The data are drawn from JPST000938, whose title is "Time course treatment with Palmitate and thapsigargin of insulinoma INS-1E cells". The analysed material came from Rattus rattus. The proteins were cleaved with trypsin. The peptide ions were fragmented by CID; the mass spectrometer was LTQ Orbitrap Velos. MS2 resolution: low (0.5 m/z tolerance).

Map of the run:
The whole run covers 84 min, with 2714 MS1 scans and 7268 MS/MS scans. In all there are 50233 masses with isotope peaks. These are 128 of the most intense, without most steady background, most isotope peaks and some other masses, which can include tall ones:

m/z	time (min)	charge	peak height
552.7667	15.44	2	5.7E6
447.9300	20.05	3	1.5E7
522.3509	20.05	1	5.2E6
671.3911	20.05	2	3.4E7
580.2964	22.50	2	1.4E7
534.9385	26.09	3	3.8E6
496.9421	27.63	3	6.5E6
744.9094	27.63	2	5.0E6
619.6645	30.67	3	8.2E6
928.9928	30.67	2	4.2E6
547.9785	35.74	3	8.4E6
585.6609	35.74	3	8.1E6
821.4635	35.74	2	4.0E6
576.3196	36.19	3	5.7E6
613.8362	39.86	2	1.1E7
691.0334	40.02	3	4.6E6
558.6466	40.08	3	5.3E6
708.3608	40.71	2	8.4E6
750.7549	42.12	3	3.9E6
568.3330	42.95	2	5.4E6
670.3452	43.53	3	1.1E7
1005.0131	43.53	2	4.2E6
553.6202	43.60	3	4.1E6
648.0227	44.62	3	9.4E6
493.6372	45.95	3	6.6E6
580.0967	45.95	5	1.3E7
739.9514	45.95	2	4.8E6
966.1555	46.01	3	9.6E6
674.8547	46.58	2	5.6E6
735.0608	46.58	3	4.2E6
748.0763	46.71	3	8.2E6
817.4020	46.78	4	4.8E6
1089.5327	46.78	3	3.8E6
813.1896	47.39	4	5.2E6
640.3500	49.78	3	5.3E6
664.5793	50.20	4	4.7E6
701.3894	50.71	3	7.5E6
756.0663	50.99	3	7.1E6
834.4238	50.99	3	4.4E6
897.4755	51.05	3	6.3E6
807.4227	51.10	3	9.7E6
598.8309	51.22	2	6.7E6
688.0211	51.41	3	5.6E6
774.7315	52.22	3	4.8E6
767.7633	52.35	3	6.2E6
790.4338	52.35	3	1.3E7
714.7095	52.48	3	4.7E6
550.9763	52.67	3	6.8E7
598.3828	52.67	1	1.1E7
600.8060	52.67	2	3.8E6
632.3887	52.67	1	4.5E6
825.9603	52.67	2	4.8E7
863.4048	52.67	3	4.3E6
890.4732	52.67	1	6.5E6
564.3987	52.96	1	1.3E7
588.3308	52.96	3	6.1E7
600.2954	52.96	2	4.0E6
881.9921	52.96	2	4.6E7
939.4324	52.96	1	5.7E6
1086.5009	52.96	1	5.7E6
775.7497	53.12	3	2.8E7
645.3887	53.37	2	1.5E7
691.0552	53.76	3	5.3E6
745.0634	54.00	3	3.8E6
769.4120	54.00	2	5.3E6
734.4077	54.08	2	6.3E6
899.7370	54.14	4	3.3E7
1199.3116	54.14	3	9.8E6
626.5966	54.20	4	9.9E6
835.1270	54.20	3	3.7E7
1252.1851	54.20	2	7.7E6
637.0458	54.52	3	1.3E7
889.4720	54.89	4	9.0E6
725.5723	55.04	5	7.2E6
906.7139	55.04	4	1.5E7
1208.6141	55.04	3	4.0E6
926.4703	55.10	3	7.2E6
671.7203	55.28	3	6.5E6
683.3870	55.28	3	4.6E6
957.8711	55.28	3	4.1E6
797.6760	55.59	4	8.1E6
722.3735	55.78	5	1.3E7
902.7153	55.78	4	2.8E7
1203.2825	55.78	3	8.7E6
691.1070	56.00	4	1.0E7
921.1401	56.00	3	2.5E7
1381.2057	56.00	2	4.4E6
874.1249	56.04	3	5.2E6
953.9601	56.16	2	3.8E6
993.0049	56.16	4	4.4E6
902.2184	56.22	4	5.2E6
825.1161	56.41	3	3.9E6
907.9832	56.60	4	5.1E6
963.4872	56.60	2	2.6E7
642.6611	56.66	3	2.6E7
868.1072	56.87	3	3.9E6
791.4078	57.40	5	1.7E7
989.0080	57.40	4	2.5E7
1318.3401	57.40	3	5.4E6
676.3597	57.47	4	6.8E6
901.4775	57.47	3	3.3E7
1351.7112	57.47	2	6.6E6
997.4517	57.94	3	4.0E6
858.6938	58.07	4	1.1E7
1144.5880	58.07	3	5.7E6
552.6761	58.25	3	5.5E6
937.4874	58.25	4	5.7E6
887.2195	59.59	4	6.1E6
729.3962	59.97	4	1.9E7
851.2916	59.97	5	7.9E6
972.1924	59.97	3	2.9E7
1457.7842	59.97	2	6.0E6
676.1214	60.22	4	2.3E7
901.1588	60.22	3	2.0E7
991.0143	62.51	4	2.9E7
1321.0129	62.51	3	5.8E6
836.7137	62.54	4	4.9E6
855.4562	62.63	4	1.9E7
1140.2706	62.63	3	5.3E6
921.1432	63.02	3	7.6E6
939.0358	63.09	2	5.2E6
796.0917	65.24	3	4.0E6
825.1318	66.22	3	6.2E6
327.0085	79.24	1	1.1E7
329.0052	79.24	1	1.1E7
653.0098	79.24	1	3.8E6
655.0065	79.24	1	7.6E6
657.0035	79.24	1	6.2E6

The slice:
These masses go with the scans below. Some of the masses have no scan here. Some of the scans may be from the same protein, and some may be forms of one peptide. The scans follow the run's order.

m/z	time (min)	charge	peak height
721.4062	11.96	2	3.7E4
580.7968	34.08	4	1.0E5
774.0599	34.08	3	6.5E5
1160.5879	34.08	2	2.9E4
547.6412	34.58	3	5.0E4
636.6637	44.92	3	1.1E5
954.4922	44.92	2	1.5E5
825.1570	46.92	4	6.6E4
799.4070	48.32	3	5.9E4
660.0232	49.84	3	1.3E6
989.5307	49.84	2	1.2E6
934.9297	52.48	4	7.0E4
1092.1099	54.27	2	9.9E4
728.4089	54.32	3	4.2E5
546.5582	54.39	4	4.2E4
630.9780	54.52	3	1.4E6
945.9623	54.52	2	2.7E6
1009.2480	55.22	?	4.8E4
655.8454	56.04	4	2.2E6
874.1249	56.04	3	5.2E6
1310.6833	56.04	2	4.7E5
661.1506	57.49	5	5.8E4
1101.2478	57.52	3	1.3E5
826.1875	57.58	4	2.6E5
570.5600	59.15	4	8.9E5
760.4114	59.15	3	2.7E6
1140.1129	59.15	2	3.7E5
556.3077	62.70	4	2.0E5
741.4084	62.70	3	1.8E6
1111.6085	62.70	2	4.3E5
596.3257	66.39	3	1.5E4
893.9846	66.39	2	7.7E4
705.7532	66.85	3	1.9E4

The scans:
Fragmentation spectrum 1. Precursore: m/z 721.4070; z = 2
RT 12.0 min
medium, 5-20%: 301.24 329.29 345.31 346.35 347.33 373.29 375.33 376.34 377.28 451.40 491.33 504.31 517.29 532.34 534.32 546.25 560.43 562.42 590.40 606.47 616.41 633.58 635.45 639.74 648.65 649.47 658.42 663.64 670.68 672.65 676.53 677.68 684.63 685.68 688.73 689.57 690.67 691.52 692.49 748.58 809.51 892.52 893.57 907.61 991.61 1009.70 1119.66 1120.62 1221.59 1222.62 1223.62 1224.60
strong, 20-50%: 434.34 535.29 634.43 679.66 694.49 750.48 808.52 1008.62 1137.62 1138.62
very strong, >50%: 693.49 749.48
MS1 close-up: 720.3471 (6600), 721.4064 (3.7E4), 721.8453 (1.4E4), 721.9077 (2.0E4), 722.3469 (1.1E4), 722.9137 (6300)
Putative peptide: no confident match

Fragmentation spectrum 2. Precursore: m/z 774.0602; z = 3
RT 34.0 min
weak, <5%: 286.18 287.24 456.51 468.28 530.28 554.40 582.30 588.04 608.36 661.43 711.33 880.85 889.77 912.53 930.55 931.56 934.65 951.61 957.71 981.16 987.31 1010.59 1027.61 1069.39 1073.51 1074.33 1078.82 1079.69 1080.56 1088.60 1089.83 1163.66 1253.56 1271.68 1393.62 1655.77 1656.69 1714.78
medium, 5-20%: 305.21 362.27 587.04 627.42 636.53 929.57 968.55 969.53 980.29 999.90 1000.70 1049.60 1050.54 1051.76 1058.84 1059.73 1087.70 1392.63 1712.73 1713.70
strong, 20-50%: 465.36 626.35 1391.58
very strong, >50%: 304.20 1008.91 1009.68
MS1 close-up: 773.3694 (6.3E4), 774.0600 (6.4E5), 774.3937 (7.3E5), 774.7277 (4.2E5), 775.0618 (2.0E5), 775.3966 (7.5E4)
Putative peptide: (+304.21)-GPTSTSVDNIDGTPVRDER (99%)
Identified fragments:
* 1008.91 = b17 2+
* 304.20 = y2
* 465.36 = y8 2+
* 1391.58 = b11
* 1049.60 = b8
* 980.29 = y18 2+
* 636.53 = y11 2+
* 1392.63 = b11 M+1
* 929.57 = y8
* 999.90 = b17-H2O 2+
* 1050.54 = b8 M+1
* 362.27 = b1
* 1073.51 = b18 2+
* 951.61 = b16 2+
* 930.55 = y8 M+1
* 286.18 = y2-H2O
* 934.65 = b7
* 912.53 = y8-NH3
* 1271.68 = y11
* 1163.66 = b9

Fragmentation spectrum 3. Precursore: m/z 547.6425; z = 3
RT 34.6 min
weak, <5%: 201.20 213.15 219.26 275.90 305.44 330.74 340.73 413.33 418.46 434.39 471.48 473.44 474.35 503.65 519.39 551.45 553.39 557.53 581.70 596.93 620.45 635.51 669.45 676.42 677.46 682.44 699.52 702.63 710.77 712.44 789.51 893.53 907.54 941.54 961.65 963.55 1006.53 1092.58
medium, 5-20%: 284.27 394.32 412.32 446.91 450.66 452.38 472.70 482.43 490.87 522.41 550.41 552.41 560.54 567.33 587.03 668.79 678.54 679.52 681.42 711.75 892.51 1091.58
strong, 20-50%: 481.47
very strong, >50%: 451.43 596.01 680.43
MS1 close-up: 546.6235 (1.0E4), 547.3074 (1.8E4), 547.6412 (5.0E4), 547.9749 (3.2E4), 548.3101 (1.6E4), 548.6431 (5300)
Putative peptide: (+304.21)-M(+15.99)DLPDAQVK(+304.21) (99%)
Identified fragments:
* 451.43 = y1
* 596.01 = b8 2+
* 680.43 = b3
* 481.47 = y6 2+
* 550.41 = y2
* 681.42 = b3 M+1
* 1091.58 = b7
* 678.54 = y3
* 892.51 = b5
* 567.33 = b2
* 434.39 = y1-NH3
* 551.45 = y2 M+1
* 963.55 = b6
* 1092.58 = b7 M+1
* 893.53 = b5 M+1
* 961.65 = y6

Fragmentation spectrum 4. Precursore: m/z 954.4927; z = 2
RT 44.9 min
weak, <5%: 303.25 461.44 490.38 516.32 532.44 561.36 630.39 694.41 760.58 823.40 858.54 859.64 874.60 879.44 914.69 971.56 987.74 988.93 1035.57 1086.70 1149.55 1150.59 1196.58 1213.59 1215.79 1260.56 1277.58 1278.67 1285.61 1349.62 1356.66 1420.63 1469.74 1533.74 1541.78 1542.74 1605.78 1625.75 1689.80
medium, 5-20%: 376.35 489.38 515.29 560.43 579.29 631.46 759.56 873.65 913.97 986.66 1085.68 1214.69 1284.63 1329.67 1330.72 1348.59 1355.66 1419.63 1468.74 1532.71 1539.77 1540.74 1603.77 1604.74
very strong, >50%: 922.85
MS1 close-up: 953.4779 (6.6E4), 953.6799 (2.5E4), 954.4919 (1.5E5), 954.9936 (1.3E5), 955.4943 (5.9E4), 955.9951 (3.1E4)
Putative peptide: (+304.21)-ALAAQNIVEDM(+15.99)EQR (99%)
Identified fragments:
* 922.85 = y7
* 376.35 = b1
* 1329.67 = b10
* 489.38 = b2
* 560.43 = b3
* 1085.68 = b8
* 759.56 = b5
* 986.66 = b7
* 1214.69 = b9
* 1532.71 = y13
* 1348.59 = y11
* 873.65 = b6
* 1419.63 = y12
* 631.46 = b4
* 579.29 = y4
* 1086.70 = b8 M+1
* 1533.74 = y13 M+1
* 1149.55 = y9
* 823.40 = y6
* 1349.62 = y11 M+1
* 1420.63 = y12 M+1
* 987.74 = b7 M+1
* 694.41 = y5
* 303.25 = y2
* 1277.58 = y10
* 760.58 = b5 M+1
* 1215.79 = b9 M+1
* 461.44 = a2
* 874.60 = b6 M+1
* 1150.59 = y9 M+1
* 1278.67 = y10 M+1
* 532.44 = a3
* 490.38 = b2 M+1

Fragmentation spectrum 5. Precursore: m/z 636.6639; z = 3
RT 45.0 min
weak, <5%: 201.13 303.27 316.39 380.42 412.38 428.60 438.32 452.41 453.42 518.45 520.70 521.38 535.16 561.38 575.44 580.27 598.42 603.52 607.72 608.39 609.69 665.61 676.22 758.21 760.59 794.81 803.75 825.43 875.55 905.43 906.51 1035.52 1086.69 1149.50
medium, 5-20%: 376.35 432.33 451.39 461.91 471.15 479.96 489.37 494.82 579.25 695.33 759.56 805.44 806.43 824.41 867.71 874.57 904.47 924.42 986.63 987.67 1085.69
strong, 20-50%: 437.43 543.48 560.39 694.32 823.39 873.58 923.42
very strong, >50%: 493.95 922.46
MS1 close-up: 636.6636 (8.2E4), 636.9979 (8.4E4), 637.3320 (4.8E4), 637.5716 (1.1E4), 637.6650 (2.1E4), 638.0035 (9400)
The same neutral mass as scan 4, at another charge and at about the same time. Recurring here: that scan's b7, b8, y2, y4, y5, y6, y7 and y9.
Putative peptide: (+304.21)-ALAAQNIVEDM(+15.99)EQR (99%)
Identified fragments:
* 493.95 = b7 2+
* 922.46 = y7
* 823.39 = y6
* 873.58 = b6
* 694.32 = y5
* 437.43 = b6 2+
* 923.42 = y7 M+1
* 560.39 = b3
* 543.48 = b8 2+
* 986.63 = b7
* 824.41 = y6 M+1
* 874.57 = b6 M+1
* 759.56 = b5
* 489.37 = b2
* 461.91 = y7 2+
* 987.67 = b7 M+1
* 695.33 = y5 M+1
* 376.35 = b1
* 579.25 = y4
* 1085.69 = b8
* 805.44 = y6-H2O
* 432.33 = y3
* 904.47 = y7-H2O
* 760.59 = b5 M+1
* 303.27 = y2
* 575.44 = y9 2+
* 518.45 = y8 2+
* 1149.50 = y9
* 1035.52 = y8
* 1086.69 = b8 M+1

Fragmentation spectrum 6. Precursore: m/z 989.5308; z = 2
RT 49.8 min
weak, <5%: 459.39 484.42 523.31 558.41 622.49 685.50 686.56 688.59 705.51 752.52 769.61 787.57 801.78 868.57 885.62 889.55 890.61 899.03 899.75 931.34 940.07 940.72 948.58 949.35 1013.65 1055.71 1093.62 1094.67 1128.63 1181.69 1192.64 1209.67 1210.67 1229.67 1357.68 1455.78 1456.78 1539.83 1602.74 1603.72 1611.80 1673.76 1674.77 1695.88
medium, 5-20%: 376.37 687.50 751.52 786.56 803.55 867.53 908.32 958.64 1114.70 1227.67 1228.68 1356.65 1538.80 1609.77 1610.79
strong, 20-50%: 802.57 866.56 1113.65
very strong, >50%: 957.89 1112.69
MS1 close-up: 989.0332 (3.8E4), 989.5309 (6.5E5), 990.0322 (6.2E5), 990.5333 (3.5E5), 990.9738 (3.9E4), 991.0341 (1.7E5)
Putative peptide: (+304.21)-AM(+15.99)VEN(+0.98)GGLVTSNPLRV (99%)
Identified fragments:
* 1112.69 = y11
* 1113.65 = y11 M+1
* 866.56 = b5
* 1227.67 = y12
* 867.53 = b5 M+1
* 376.37 = b1
* 1228.68 = y12 M+1
* 1356.65 = y13
* 786.56 = y7
* 751.52 = b4
* 1357.68 = y13 M+1
* 1455.78 = y14
* 484.42 = y4
* 885.62 = y8
* 523.31 = b2
* 1456.78 = y14 M+1
* 622.49 = b3
* 1602.74 = y15
* 1209.67 = y12-H2O
* 1603.72 = y15 M+1
* 787.57 = y7 M+1
* 685.50 = y6
* 1055.71 = y10
* 1192.64 = b9
* 1094.67 = y11-H2O
* 752.52 = b4 M+1
* 1093.62 = b8

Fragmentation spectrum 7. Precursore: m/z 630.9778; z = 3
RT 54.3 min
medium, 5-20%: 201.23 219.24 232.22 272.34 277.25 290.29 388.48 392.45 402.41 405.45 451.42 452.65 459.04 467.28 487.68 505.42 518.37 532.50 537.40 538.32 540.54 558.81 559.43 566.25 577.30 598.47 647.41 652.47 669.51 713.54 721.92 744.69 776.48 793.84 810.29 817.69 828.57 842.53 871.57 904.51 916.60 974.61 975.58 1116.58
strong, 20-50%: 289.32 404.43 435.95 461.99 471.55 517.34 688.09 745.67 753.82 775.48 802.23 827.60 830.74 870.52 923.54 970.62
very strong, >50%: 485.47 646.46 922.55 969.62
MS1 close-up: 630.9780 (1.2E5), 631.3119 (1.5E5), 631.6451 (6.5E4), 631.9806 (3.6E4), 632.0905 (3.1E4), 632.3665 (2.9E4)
Putative peptide: (+304.21)-VTM(+15.99)W(+31.99)VFEEDIGGR (90%)
Identified fragments:
* 922.55 = y8
* 969.62 = b5
* 646.46 = y6
* 485.47 = b5 2+
* 802.23 = b10 2+
* 775.48 = y7
* 830.74 = b11 2+
* 923.54 = y8 M+1
* 404.43 = b1
* 745.67 = b9 2+
* 870.52 = b4
* 289.32 = y3
* 517.34 = y5
* 435.95 = b4 2+
* 461.99 = y8 2+
* 688.09 = b8 2+
* 970.62 = b5 M+1
* 744.69 = y12 2+
* 558.81 = b6 2+
* 402.41 = y4
* 776.48 = y7 M+1
* 647.41 = y6 M+1
* 1116.58 = b6
* 652.47 = b3
* 871.57 = b4 M+1
* 505.42 = b2
* 904.51 = y8-H2O
* 518.37 = y5 M+1
* 405.45 = b1 M+1
* 272.34 = y3-NH3
* 232.22 = y2
* 842.53 = a4
* 388.48 = y7 2+

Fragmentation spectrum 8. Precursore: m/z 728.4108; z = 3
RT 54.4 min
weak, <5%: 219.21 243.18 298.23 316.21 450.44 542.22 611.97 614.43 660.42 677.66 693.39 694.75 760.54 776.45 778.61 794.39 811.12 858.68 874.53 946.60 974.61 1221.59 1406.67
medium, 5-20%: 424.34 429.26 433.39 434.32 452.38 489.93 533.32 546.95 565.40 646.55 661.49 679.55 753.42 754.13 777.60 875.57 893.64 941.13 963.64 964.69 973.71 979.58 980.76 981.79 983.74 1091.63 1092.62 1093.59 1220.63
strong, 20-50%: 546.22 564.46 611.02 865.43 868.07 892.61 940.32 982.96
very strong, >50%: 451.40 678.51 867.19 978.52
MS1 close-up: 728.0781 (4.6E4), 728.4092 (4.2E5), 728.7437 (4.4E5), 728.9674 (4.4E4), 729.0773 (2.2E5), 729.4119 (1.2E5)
Putative peptide: (+304.21)-EVC(+57.02)TALLEADVNIK(+304.21) (99%)
Identified fragments:
* 867.19 = b13 2+
* 678.51 = y3
* 451.40 = y1
* 978.52 = b6
* 611.02 = b8 2+
* 564.46 = y2
* 865.43 = b5
* 892.61 = y5
* 546.22 = b7 2+
* 1091.63 = b7
* 679.55 = y3 M+1
* 979.58 = b6 M+1
* 646.55 = b9 2+
* 489.93 = b6 2+
* 777.60 = y4
* 753.42 = b11 2+
* 963.64 = y6
* 452.38 = y1 M+1
* 661.49 = y3-NH3
* 893.64 = y5 M+1
* 875.57 = y13 2+ or y5-NH3
* 533.32 = b2
* 1220.63 = b8
* 565.40 = y2 M+1
* 964.69 = y6 M+1
* 874.53 = y5-H2O
* 778.61 = y4 M+1
* 693.39 = b3
* 794.39 = b4
* 1406.67 = b10
* 1221.59 = b8 M+1
* 760.54 = y4-NH3
* 776.45 = b4-H2O
* 946.60 = y6-NH3

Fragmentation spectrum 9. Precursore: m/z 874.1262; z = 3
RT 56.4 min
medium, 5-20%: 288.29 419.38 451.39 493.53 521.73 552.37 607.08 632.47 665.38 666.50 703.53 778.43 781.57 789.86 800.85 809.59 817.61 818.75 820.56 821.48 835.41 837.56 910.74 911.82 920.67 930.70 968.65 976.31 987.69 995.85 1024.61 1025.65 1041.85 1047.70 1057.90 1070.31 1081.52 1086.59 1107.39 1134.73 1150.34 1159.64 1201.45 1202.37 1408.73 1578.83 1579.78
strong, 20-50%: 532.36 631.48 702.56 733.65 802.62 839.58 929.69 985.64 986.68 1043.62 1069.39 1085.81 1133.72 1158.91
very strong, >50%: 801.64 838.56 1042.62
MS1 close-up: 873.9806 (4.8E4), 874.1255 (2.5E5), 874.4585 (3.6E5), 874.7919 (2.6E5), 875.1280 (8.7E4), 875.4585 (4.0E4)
Putative peptide: (+304.21)-NIVAVGAGFC(+57.02)DGLGFGDNTK(+304.21) (99%)
Identified fragments:
* 801.64 = b5
* 838.56 = y5
* 1042.62 = y7
* 631.48 = b3
* 702.56 = b4
* 802.62 = b5 M+1
* 929.69 = b7
* 986.68 = b8
* 1133.72 = b9
* 839.58 = y5 M+1
* 1043.62 = y7 M+1
* 985.64 = y6
* 733.65 = b12 2+
* 1085.81 = b19 2+
* 532.36 = b2
* 910.74 = y15 2+
* 666.50 = y3
* 451.39 = y1
* 781.57 = y4
* 818.75 = b14 2+
* 930.70 = b7 M+1
* 920.67 = b16 2+
* 1134.73 = b9 M+1
* 632.47 = b3 M+1
* 821.48 = y5-NH3
* 837.56 = y13-H2O 2+
* 820.56 = y5-H2O
* 987.69 = b8 M+1
* 1578.83 = b13
* 789.86 = b13 2+
* 552.37 = y2
* 1579.78 = b13 M+1
* 493.53 = y6 2+
* 1024.61 = y7-H2O
* 703.53 = b4 M+1
* 419.38 = b1
* 607.08 = y9 2+
* 995.85 = y17 2+
* 1408.73 = b11
* 521.73 = y7 2+

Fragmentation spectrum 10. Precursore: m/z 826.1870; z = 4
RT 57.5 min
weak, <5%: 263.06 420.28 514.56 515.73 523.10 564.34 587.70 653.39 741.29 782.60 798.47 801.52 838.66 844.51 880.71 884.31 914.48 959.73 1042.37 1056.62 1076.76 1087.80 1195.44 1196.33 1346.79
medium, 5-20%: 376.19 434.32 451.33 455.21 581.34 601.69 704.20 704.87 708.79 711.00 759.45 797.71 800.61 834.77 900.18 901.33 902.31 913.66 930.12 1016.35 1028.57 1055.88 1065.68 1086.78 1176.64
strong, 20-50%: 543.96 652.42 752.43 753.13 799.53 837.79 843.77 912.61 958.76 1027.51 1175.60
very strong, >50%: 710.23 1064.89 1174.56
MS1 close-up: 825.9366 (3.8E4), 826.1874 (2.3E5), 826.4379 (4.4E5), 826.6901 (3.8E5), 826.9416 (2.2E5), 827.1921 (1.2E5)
Putative peptide: (+304.21)-EFAFLDM(+15.99)PDGGQGISSQDGPLRVLK(+304.21) (99%)
Identified fragments:
* 1064.89 = y18 2+
* 710.23 = y18 3+
* 1174.56 = b7
* 752.43 = y11 2+
* 837.79 = y13 2+
* 799.53 = b4
* 912.61 = b5
* 543.96 = y7 2+
* 1027.51 = b6
* 1175.60 = b7 M+1
* 652.42 = b3
* 843.77 = b13 2+
* 958.76 = y16 2+
* 1055.88 = y18-H2O 2+
* 913.66 = b5 M+1
* 800.61 = b4 M+1
* 434.32 = b1
* 759.45 = y19 3+
* 930.12 = y15 2+
* 1028.57 = b6 M+1
* 797.71 = y20 3+
* 901.33 = y14 2+
* 1086.78 = y7
* 900.18 = b14 2+
* 1016.35 = y17 2+
* 451.33 = y1
* 581.34 = b2
* 653.39 = b3 M+1
* 1087.80 = y7 M+1

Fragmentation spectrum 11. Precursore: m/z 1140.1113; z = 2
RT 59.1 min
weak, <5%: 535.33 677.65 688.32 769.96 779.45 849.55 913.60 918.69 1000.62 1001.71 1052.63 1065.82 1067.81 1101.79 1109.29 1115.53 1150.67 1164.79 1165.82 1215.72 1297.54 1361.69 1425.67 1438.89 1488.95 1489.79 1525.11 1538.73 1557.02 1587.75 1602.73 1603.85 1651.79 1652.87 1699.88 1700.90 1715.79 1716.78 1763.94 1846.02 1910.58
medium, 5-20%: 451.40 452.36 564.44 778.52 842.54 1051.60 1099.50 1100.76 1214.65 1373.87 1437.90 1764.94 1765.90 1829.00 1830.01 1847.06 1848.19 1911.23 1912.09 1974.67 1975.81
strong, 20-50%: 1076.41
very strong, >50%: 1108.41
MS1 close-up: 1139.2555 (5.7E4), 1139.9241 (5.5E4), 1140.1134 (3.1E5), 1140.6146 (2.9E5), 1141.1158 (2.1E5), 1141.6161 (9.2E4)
Putative peptide: (+304.21)-FM(+15.99)QDASDVM(+15.99)QLLLK(+304.21) (99%)
Identified fragments:
* 451.40 = y1
* 842.54 = b4
* 1829.00 = b13
* 1830.01 = b13 M+1
* 452.36 = b1
* 1214.65 = b8
* 1437.90 = y10
* 564.44 = y2
* 1438.89 = y10 M+1
* 1164.79 = y7
* 1715.79 = b12
* 677.65 = y3
* 1215.72 = b8 M+1
* 1716.78 = b12 M+1
* 1065.82 = y6
* 1115.53 = b7
* 1602.73 = b11
* 913.60 = b5
* 1361.69 = b9
* 918.69 = y5
* 1603.85 = b11 M+1
* 1165.82 = y7 M+1
* 1000.62 = b6

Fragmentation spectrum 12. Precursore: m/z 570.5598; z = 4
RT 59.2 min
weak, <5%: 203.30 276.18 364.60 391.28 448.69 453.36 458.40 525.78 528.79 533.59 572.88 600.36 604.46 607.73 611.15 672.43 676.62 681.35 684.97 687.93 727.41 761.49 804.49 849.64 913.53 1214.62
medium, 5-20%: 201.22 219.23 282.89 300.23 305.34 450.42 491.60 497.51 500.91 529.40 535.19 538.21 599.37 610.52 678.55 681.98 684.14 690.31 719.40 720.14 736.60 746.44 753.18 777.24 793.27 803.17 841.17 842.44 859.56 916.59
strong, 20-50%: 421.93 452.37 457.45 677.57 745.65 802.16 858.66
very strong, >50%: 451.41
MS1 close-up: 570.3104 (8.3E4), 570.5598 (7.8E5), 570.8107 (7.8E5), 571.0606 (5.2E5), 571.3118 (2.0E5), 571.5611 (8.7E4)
Same neutral mass as scan 11, in a different charge state and at about the same time. Recurring here: scan 11's b4, b5, b8, y1 and y3.
Putative peptide: (+304.21)-FM(+15.99)QDASDVM(+15.99)QLLLK(+304.21) (99%)
Identified fragments:
* 451.41 = y1
* 802.16 = b11 2+
* 677.57 = y3
* 745.65 = b10 2+
* 421.93 = b4 2+
* 858.66 = b12 2+
* 457.45 = b5 2+
* 684.14 = y9 2+
* 599.37 = b2
* 719.40 = y10 2+
* 736.60 = b10-H2O 2+
* 841.17 = y12 2+
* 678.55 = y3 M+1
* 842.44 = b4
* 777.24 = y11 2+
* 282.89 = y2 2+
* 681.35 = b9 2+
* 600.36 = b2 M+1
* 913.53 = b5
* 727.41 = b3
* 1214.62 = b8

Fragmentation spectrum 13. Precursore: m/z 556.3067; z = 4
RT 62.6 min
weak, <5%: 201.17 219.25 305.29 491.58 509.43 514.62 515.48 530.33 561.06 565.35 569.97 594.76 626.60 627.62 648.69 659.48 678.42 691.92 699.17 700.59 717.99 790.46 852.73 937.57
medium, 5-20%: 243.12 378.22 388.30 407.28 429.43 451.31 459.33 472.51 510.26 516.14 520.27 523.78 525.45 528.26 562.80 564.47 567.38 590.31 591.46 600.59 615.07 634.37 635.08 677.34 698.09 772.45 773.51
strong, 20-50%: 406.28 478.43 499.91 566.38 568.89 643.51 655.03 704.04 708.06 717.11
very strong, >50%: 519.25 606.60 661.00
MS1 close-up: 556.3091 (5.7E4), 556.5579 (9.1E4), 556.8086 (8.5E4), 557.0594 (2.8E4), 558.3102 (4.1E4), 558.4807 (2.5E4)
Putative peptide: (+42.01)-AEYLASIFGTEK(+304.21)DK(+304.21) (99%)
Identified fragments:
* 661.00 = y12 3+
* 606.60 = y11 3+
* 519.25 = b4
* 566.38 = y2
* 704.04 = y13 3+
* 478.43 = y7 3+
* 568.89 = y10 3+
* 643.51 = y6 2+
* 406.28 = b3
* 708.06 = y7-H2O 2+
* 717.11 = y7 2+
* 499.91 = y3 2+
* 451.31 = y1
* 772.45 = b7-H2O
* 590.31 = b5
* 564.47 = y4 2+
* 243.12 = b2
* 520.27 = b4 M+1
* 378.22 = a3
* 677.34 = b6
* 567.38 = y2 M+1
* 407.28 = b3 M+1
* 937.57 = b8
* 790.46 = b7
* 852.73 = y10 2+
* 678.42 = b6 M+1

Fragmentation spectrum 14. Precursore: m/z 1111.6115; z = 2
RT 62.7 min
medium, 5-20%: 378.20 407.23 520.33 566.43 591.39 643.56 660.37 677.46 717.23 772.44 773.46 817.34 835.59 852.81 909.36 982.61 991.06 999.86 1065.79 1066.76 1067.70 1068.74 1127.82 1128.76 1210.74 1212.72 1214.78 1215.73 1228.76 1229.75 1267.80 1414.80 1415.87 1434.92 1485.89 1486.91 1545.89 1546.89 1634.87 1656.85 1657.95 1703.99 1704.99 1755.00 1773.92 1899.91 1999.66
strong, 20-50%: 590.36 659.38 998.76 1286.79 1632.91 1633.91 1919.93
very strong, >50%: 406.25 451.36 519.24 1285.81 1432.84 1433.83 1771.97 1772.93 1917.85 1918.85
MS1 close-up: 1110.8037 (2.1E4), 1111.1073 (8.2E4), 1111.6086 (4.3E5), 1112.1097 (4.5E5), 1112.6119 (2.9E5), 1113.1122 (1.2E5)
The same neutral mass as scan 13, in a different charge state and at about the same time. Shared peaks include scan 13's b3, b4, b5, b6, y1, y2, y7 2+ and y10 2+.
Putative peptide: (+42.01)-AEYLASIFGTEK(+304.21)DK(+304.21) (99%)
Identified fragments:
* 1771.97 = b13
* 1432.84 = y7
* 519.24 = b4
* 1285.81 = y6
* 1772.93 = b13 M+1
* 1433.83 = y7 M+1
* 406.25 = b3
* 451.36 = y1
* 1286.79 = y6 M+1
* 659.38 = b6-H2O
* 1632.91 = y9
* 998.76 = y3
* 590.36 = b5
* 1633.91 = y9 M+1
* 1703.99 = y10
* 378.20 = a3
* 1414.80 = y7-H2O
* 1228.76 = y5
* 407.23 = b3 M+1
* 1656.85 = b12
* 520.33 = b4 M+1
* 1545.89 = y8
* 717.23 = y7 2+
* 1546.89 = y8 M+1
* 772.44 = b7-H2O
* 1704.99 = y10 M+1
* 909.36 = y11 2+
* 660.37 = b6-H2O M+1
* 1657.95 = b12 M+1
* 566.43 = y2
* 852.81 = y10 2+
* 817.34 = y9 2+
* 991.06 = y12 2+
* 1210.74 = y5-H2O
* 1127.82 = y4
* 1267.80 = y6-H2O
* 1128.76 = y4 M+1
* 999.86 = y3 M+1
* 1229.75 = y5 M+1
* 677.46 = b6
* 591.39 = b5 M+1
* 1755.00 = b13-NH3

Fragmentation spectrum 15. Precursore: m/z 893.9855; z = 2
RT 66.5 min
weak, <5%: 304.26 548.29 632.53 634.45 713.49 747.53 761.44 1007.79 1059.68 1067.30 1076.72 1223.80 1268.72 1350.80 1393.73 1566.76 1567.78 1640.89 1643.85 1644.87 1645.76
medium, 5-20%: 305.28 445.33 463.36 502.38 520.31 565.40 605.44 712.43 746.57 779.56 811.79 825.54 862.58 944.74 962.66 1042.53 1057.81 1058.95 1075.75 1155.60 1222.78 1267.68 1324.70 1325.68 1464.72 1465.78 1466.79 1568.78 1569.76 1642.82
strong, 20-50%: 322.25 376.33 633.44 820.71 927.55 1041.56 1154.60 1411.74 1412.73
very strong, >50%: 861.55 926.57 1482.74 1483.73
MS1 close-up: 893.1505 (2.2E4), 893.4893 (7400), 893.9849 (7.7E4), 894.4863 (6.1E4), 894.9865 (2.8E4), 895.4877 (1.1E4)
Putative peptide: (+304.21)-ASGIIDTLFQDRF (99%)
Identified fragments:
* 926.57 = y7
* 861.55 = b6
* 1411.74 = y12
* 927.55 = y7 M+1
* 1412.73 = y12 M+1
* 1154.60 = y9
* 376.33 = b1
* 1041.56 = y8
* 633.44 = b4
* 322.25 = y2
* 1324.70 = y11
* 862.58 = b6 M+1
* 1465.78 = b11
* 1155.60 = y9 M+1
* 746.57 = b5
* 520.31 = b3
* 811.79 = b12 2+
* 605.44 = a4
* 712.43 = y5
* 1325.68 = y11 M+1
* 1042.53 = y8 M+1
* 1057.81 = b8-H2O
* 1466.79 = b11 M+1
* 1075.75 = b8
* 1222.78 = b9
* 825.54 = y6
* 463.36 = b2
* 565.40 = y4
* 962.66 = b7
* 502.38 = b3-H2O
* 1267.68 = y10
* 445.33 = b2-H2O
* 305.28 = y2-NH3
* 1058.95 = b8-H2O M+1
* 747.53 = b5 M+1
* 1393.73 = y12-H2O
* 713.49 = y5 M+1
* 304.26 = y2-H2O
* 1268.72 = y10 M+1
* 548.29 = y4-NH3
* 1350.80 = b10
* 1223.80 = b9 M+1
* 1076.72 = b8 M+1

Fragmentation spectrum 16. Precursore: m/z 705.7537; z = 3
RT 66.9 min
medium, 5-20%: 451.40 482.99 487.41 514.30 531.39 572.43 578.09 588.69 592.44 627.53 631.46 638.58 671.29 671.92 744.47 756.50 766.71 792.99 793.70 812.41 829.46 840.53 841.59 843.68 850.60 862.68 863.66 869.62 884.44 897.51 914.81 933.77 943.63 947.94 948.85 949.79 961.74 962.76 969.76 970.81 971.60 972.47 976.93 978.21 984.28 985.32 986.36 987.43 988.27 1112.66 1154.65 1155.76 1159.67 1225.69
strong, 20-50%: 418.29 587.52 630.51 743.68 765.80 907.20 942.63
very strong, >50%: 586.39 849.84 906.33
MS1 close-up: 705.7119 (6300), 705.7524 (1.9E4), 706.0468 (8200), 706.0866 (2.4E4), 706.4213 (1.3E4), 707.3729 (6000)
Putative peptide: unassigned

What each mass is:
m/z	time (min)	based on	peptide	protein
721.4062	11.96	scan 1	no label	-
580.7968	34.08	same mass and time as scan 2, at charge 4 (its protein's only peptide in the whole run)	(+304.21)-GPTSTSVDNIDGTPVRDER	Rprd2 (rests on one peptide)
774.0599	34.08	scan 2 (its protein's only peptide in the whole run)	(+304.21)-GPTSTSVDNIDGTPVRDER	Rprd2 (rests on one peptide)
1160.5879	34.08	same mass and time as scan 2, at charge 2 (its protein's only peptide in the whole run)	(+304.21)-GPTSTSVDNIDGTPVRDER	Rprd2 (rests on one peptide)
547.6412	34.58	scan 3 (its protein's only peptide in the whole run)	(+304.21)-M(+15.99)DLPDAQVK(+304.21)	Gtpbp10 (rests on one peptide)
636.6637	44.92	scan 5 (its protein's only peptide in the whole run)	(+304.21)-ALAAQNIVEDM(+15.99)EQR	Uap1 (rests on one peptide)
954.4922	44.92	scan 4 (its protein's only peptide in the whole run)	(+304.21)-ALAAQNIVEDM(+15.99)EQR	Uap1 (rests on one peptide)
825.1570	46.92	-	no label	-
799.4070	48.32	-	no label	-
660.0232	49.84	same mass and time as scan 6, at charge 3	(+304.21)-AM(+15.99)VEN(+0.98)GGLVTSNPLRV	Acadvl
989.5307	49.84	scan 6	(+304.21)-AM(+15.99)VEN(+0.98)GGLVTSNPLRV	Acadvl
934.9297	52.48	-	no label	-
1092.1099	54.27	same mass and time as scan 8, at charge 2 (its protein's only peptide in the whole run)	(+304.21)-EVC(+57.02)TALLEADVNIK(+304.21)	Srp54 (rests on one peptide)
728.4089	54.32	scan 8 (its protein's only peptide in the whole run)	(+304.21)-EVC(+57.02)TALLEADVNIK(+304.21)	Srp54 (rests on one peptide)
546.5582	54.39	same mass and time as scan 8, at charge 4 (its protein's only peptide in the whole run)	(+304.21)-EVC(+57.02)TALLEADVNIK(+304.21)	Srp54 (rests on one peptide)
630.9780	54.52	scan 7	(+304.21)-VTM(+15.99)W(+31.99)VFEEDIGGR	Gpd1
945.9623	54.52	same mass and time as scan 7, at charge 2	(+304.21)-VTM(+15.99)W(+31.99)VFEEDIGGR	Gpd1
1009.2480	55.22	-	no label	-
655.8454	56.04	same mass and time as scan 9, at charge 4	(+304.21)-NIVAVGAGFC(+57.02)DGLGFGDNTK(+304.21)	Gpd1
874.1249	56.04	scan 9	(+304.21)-NIVAVGAGFC(+57.02)DGLGFGDNTK(+304.21)	Gpd1
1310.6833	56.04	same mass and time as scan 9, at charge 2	(+304.21)-NIVAVGAGFC(+57.02)DGLGFGDNTK(+304.21)	Gpd1
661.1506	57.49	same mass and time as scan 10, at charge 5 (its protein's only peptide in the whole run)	(+304.21)-EFAFLDM(+15.99)PDGGQGISSQDGPLRVLK(+304.21)	Gsdme (rests on one peptide)
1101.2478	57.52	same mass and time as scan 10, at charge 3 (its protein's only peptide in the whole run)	(+304.21)-EFAFLDM(+15.99)PDGGQGISSQDGPLRVLK(+304.21)	Gsdme (rests on one peptide)
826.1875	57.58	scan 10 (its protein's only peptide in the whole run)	(+304.21)-EFAFLDM(+15.99)PDGGQGISSQDGPLRVLK(+304.21)	Gsdme (rests on one peptide)
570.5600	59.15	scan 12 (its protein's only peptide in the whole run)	(+304.21)-FM(+15.99)QDASDVM(+15.99)QLLLK(+304.21)	Ipo5 (rests on one peptide)
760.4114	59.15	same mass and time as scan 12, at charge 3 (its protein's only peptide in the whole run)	(+304.21)-FM(+15.99)QDASDVM(+15.99)QLLLK(+304.21)	Ipo5 (rests on one peptide)
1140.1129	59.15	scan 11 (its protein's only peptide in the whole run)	(+304.21)-FM(+15.99)QDASDVM(+15.99)QLLLK(+304.21)	Ipo5 (rests on one peptide)
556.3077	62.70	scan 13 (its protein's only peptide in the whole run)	(+42.01)-AEYLASIFGTEK(+304.21)DK(+304.21)	U2af1l4 (rests on one peptide)
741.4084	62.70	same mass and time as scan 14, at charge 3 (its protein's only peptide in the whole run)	(+42.01)-AEYLASIFGTEK(+304.21)DK(+304.21)	U2af1l4 (rests on one peptide)
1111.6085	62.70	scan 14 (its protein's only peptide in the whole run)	(+42.01)-AEYLASIFGTEK(+304.21)DK(+304.21)	U2af1l4 (rests on one peptide)
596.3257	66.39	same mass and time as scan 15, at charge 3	(+304.21)-ASGIIDTLFQDRF	Clusterin (Q9ERD1)
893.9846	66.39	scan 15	(+304.21)-ASGIIDTLFQDRF	Clusterin (Q9ERD1)
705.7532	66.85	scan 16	no label	-

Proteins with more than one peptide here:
- Scans 7 and 9: 2 peptides of Glycerol-3-phosphate dehydrogenase [NAD(+)], cytoplasmic (Gpd1, O35077, Rattus norvegicus). These scans cover residues 36-48 and 205-224 of its 349 residues.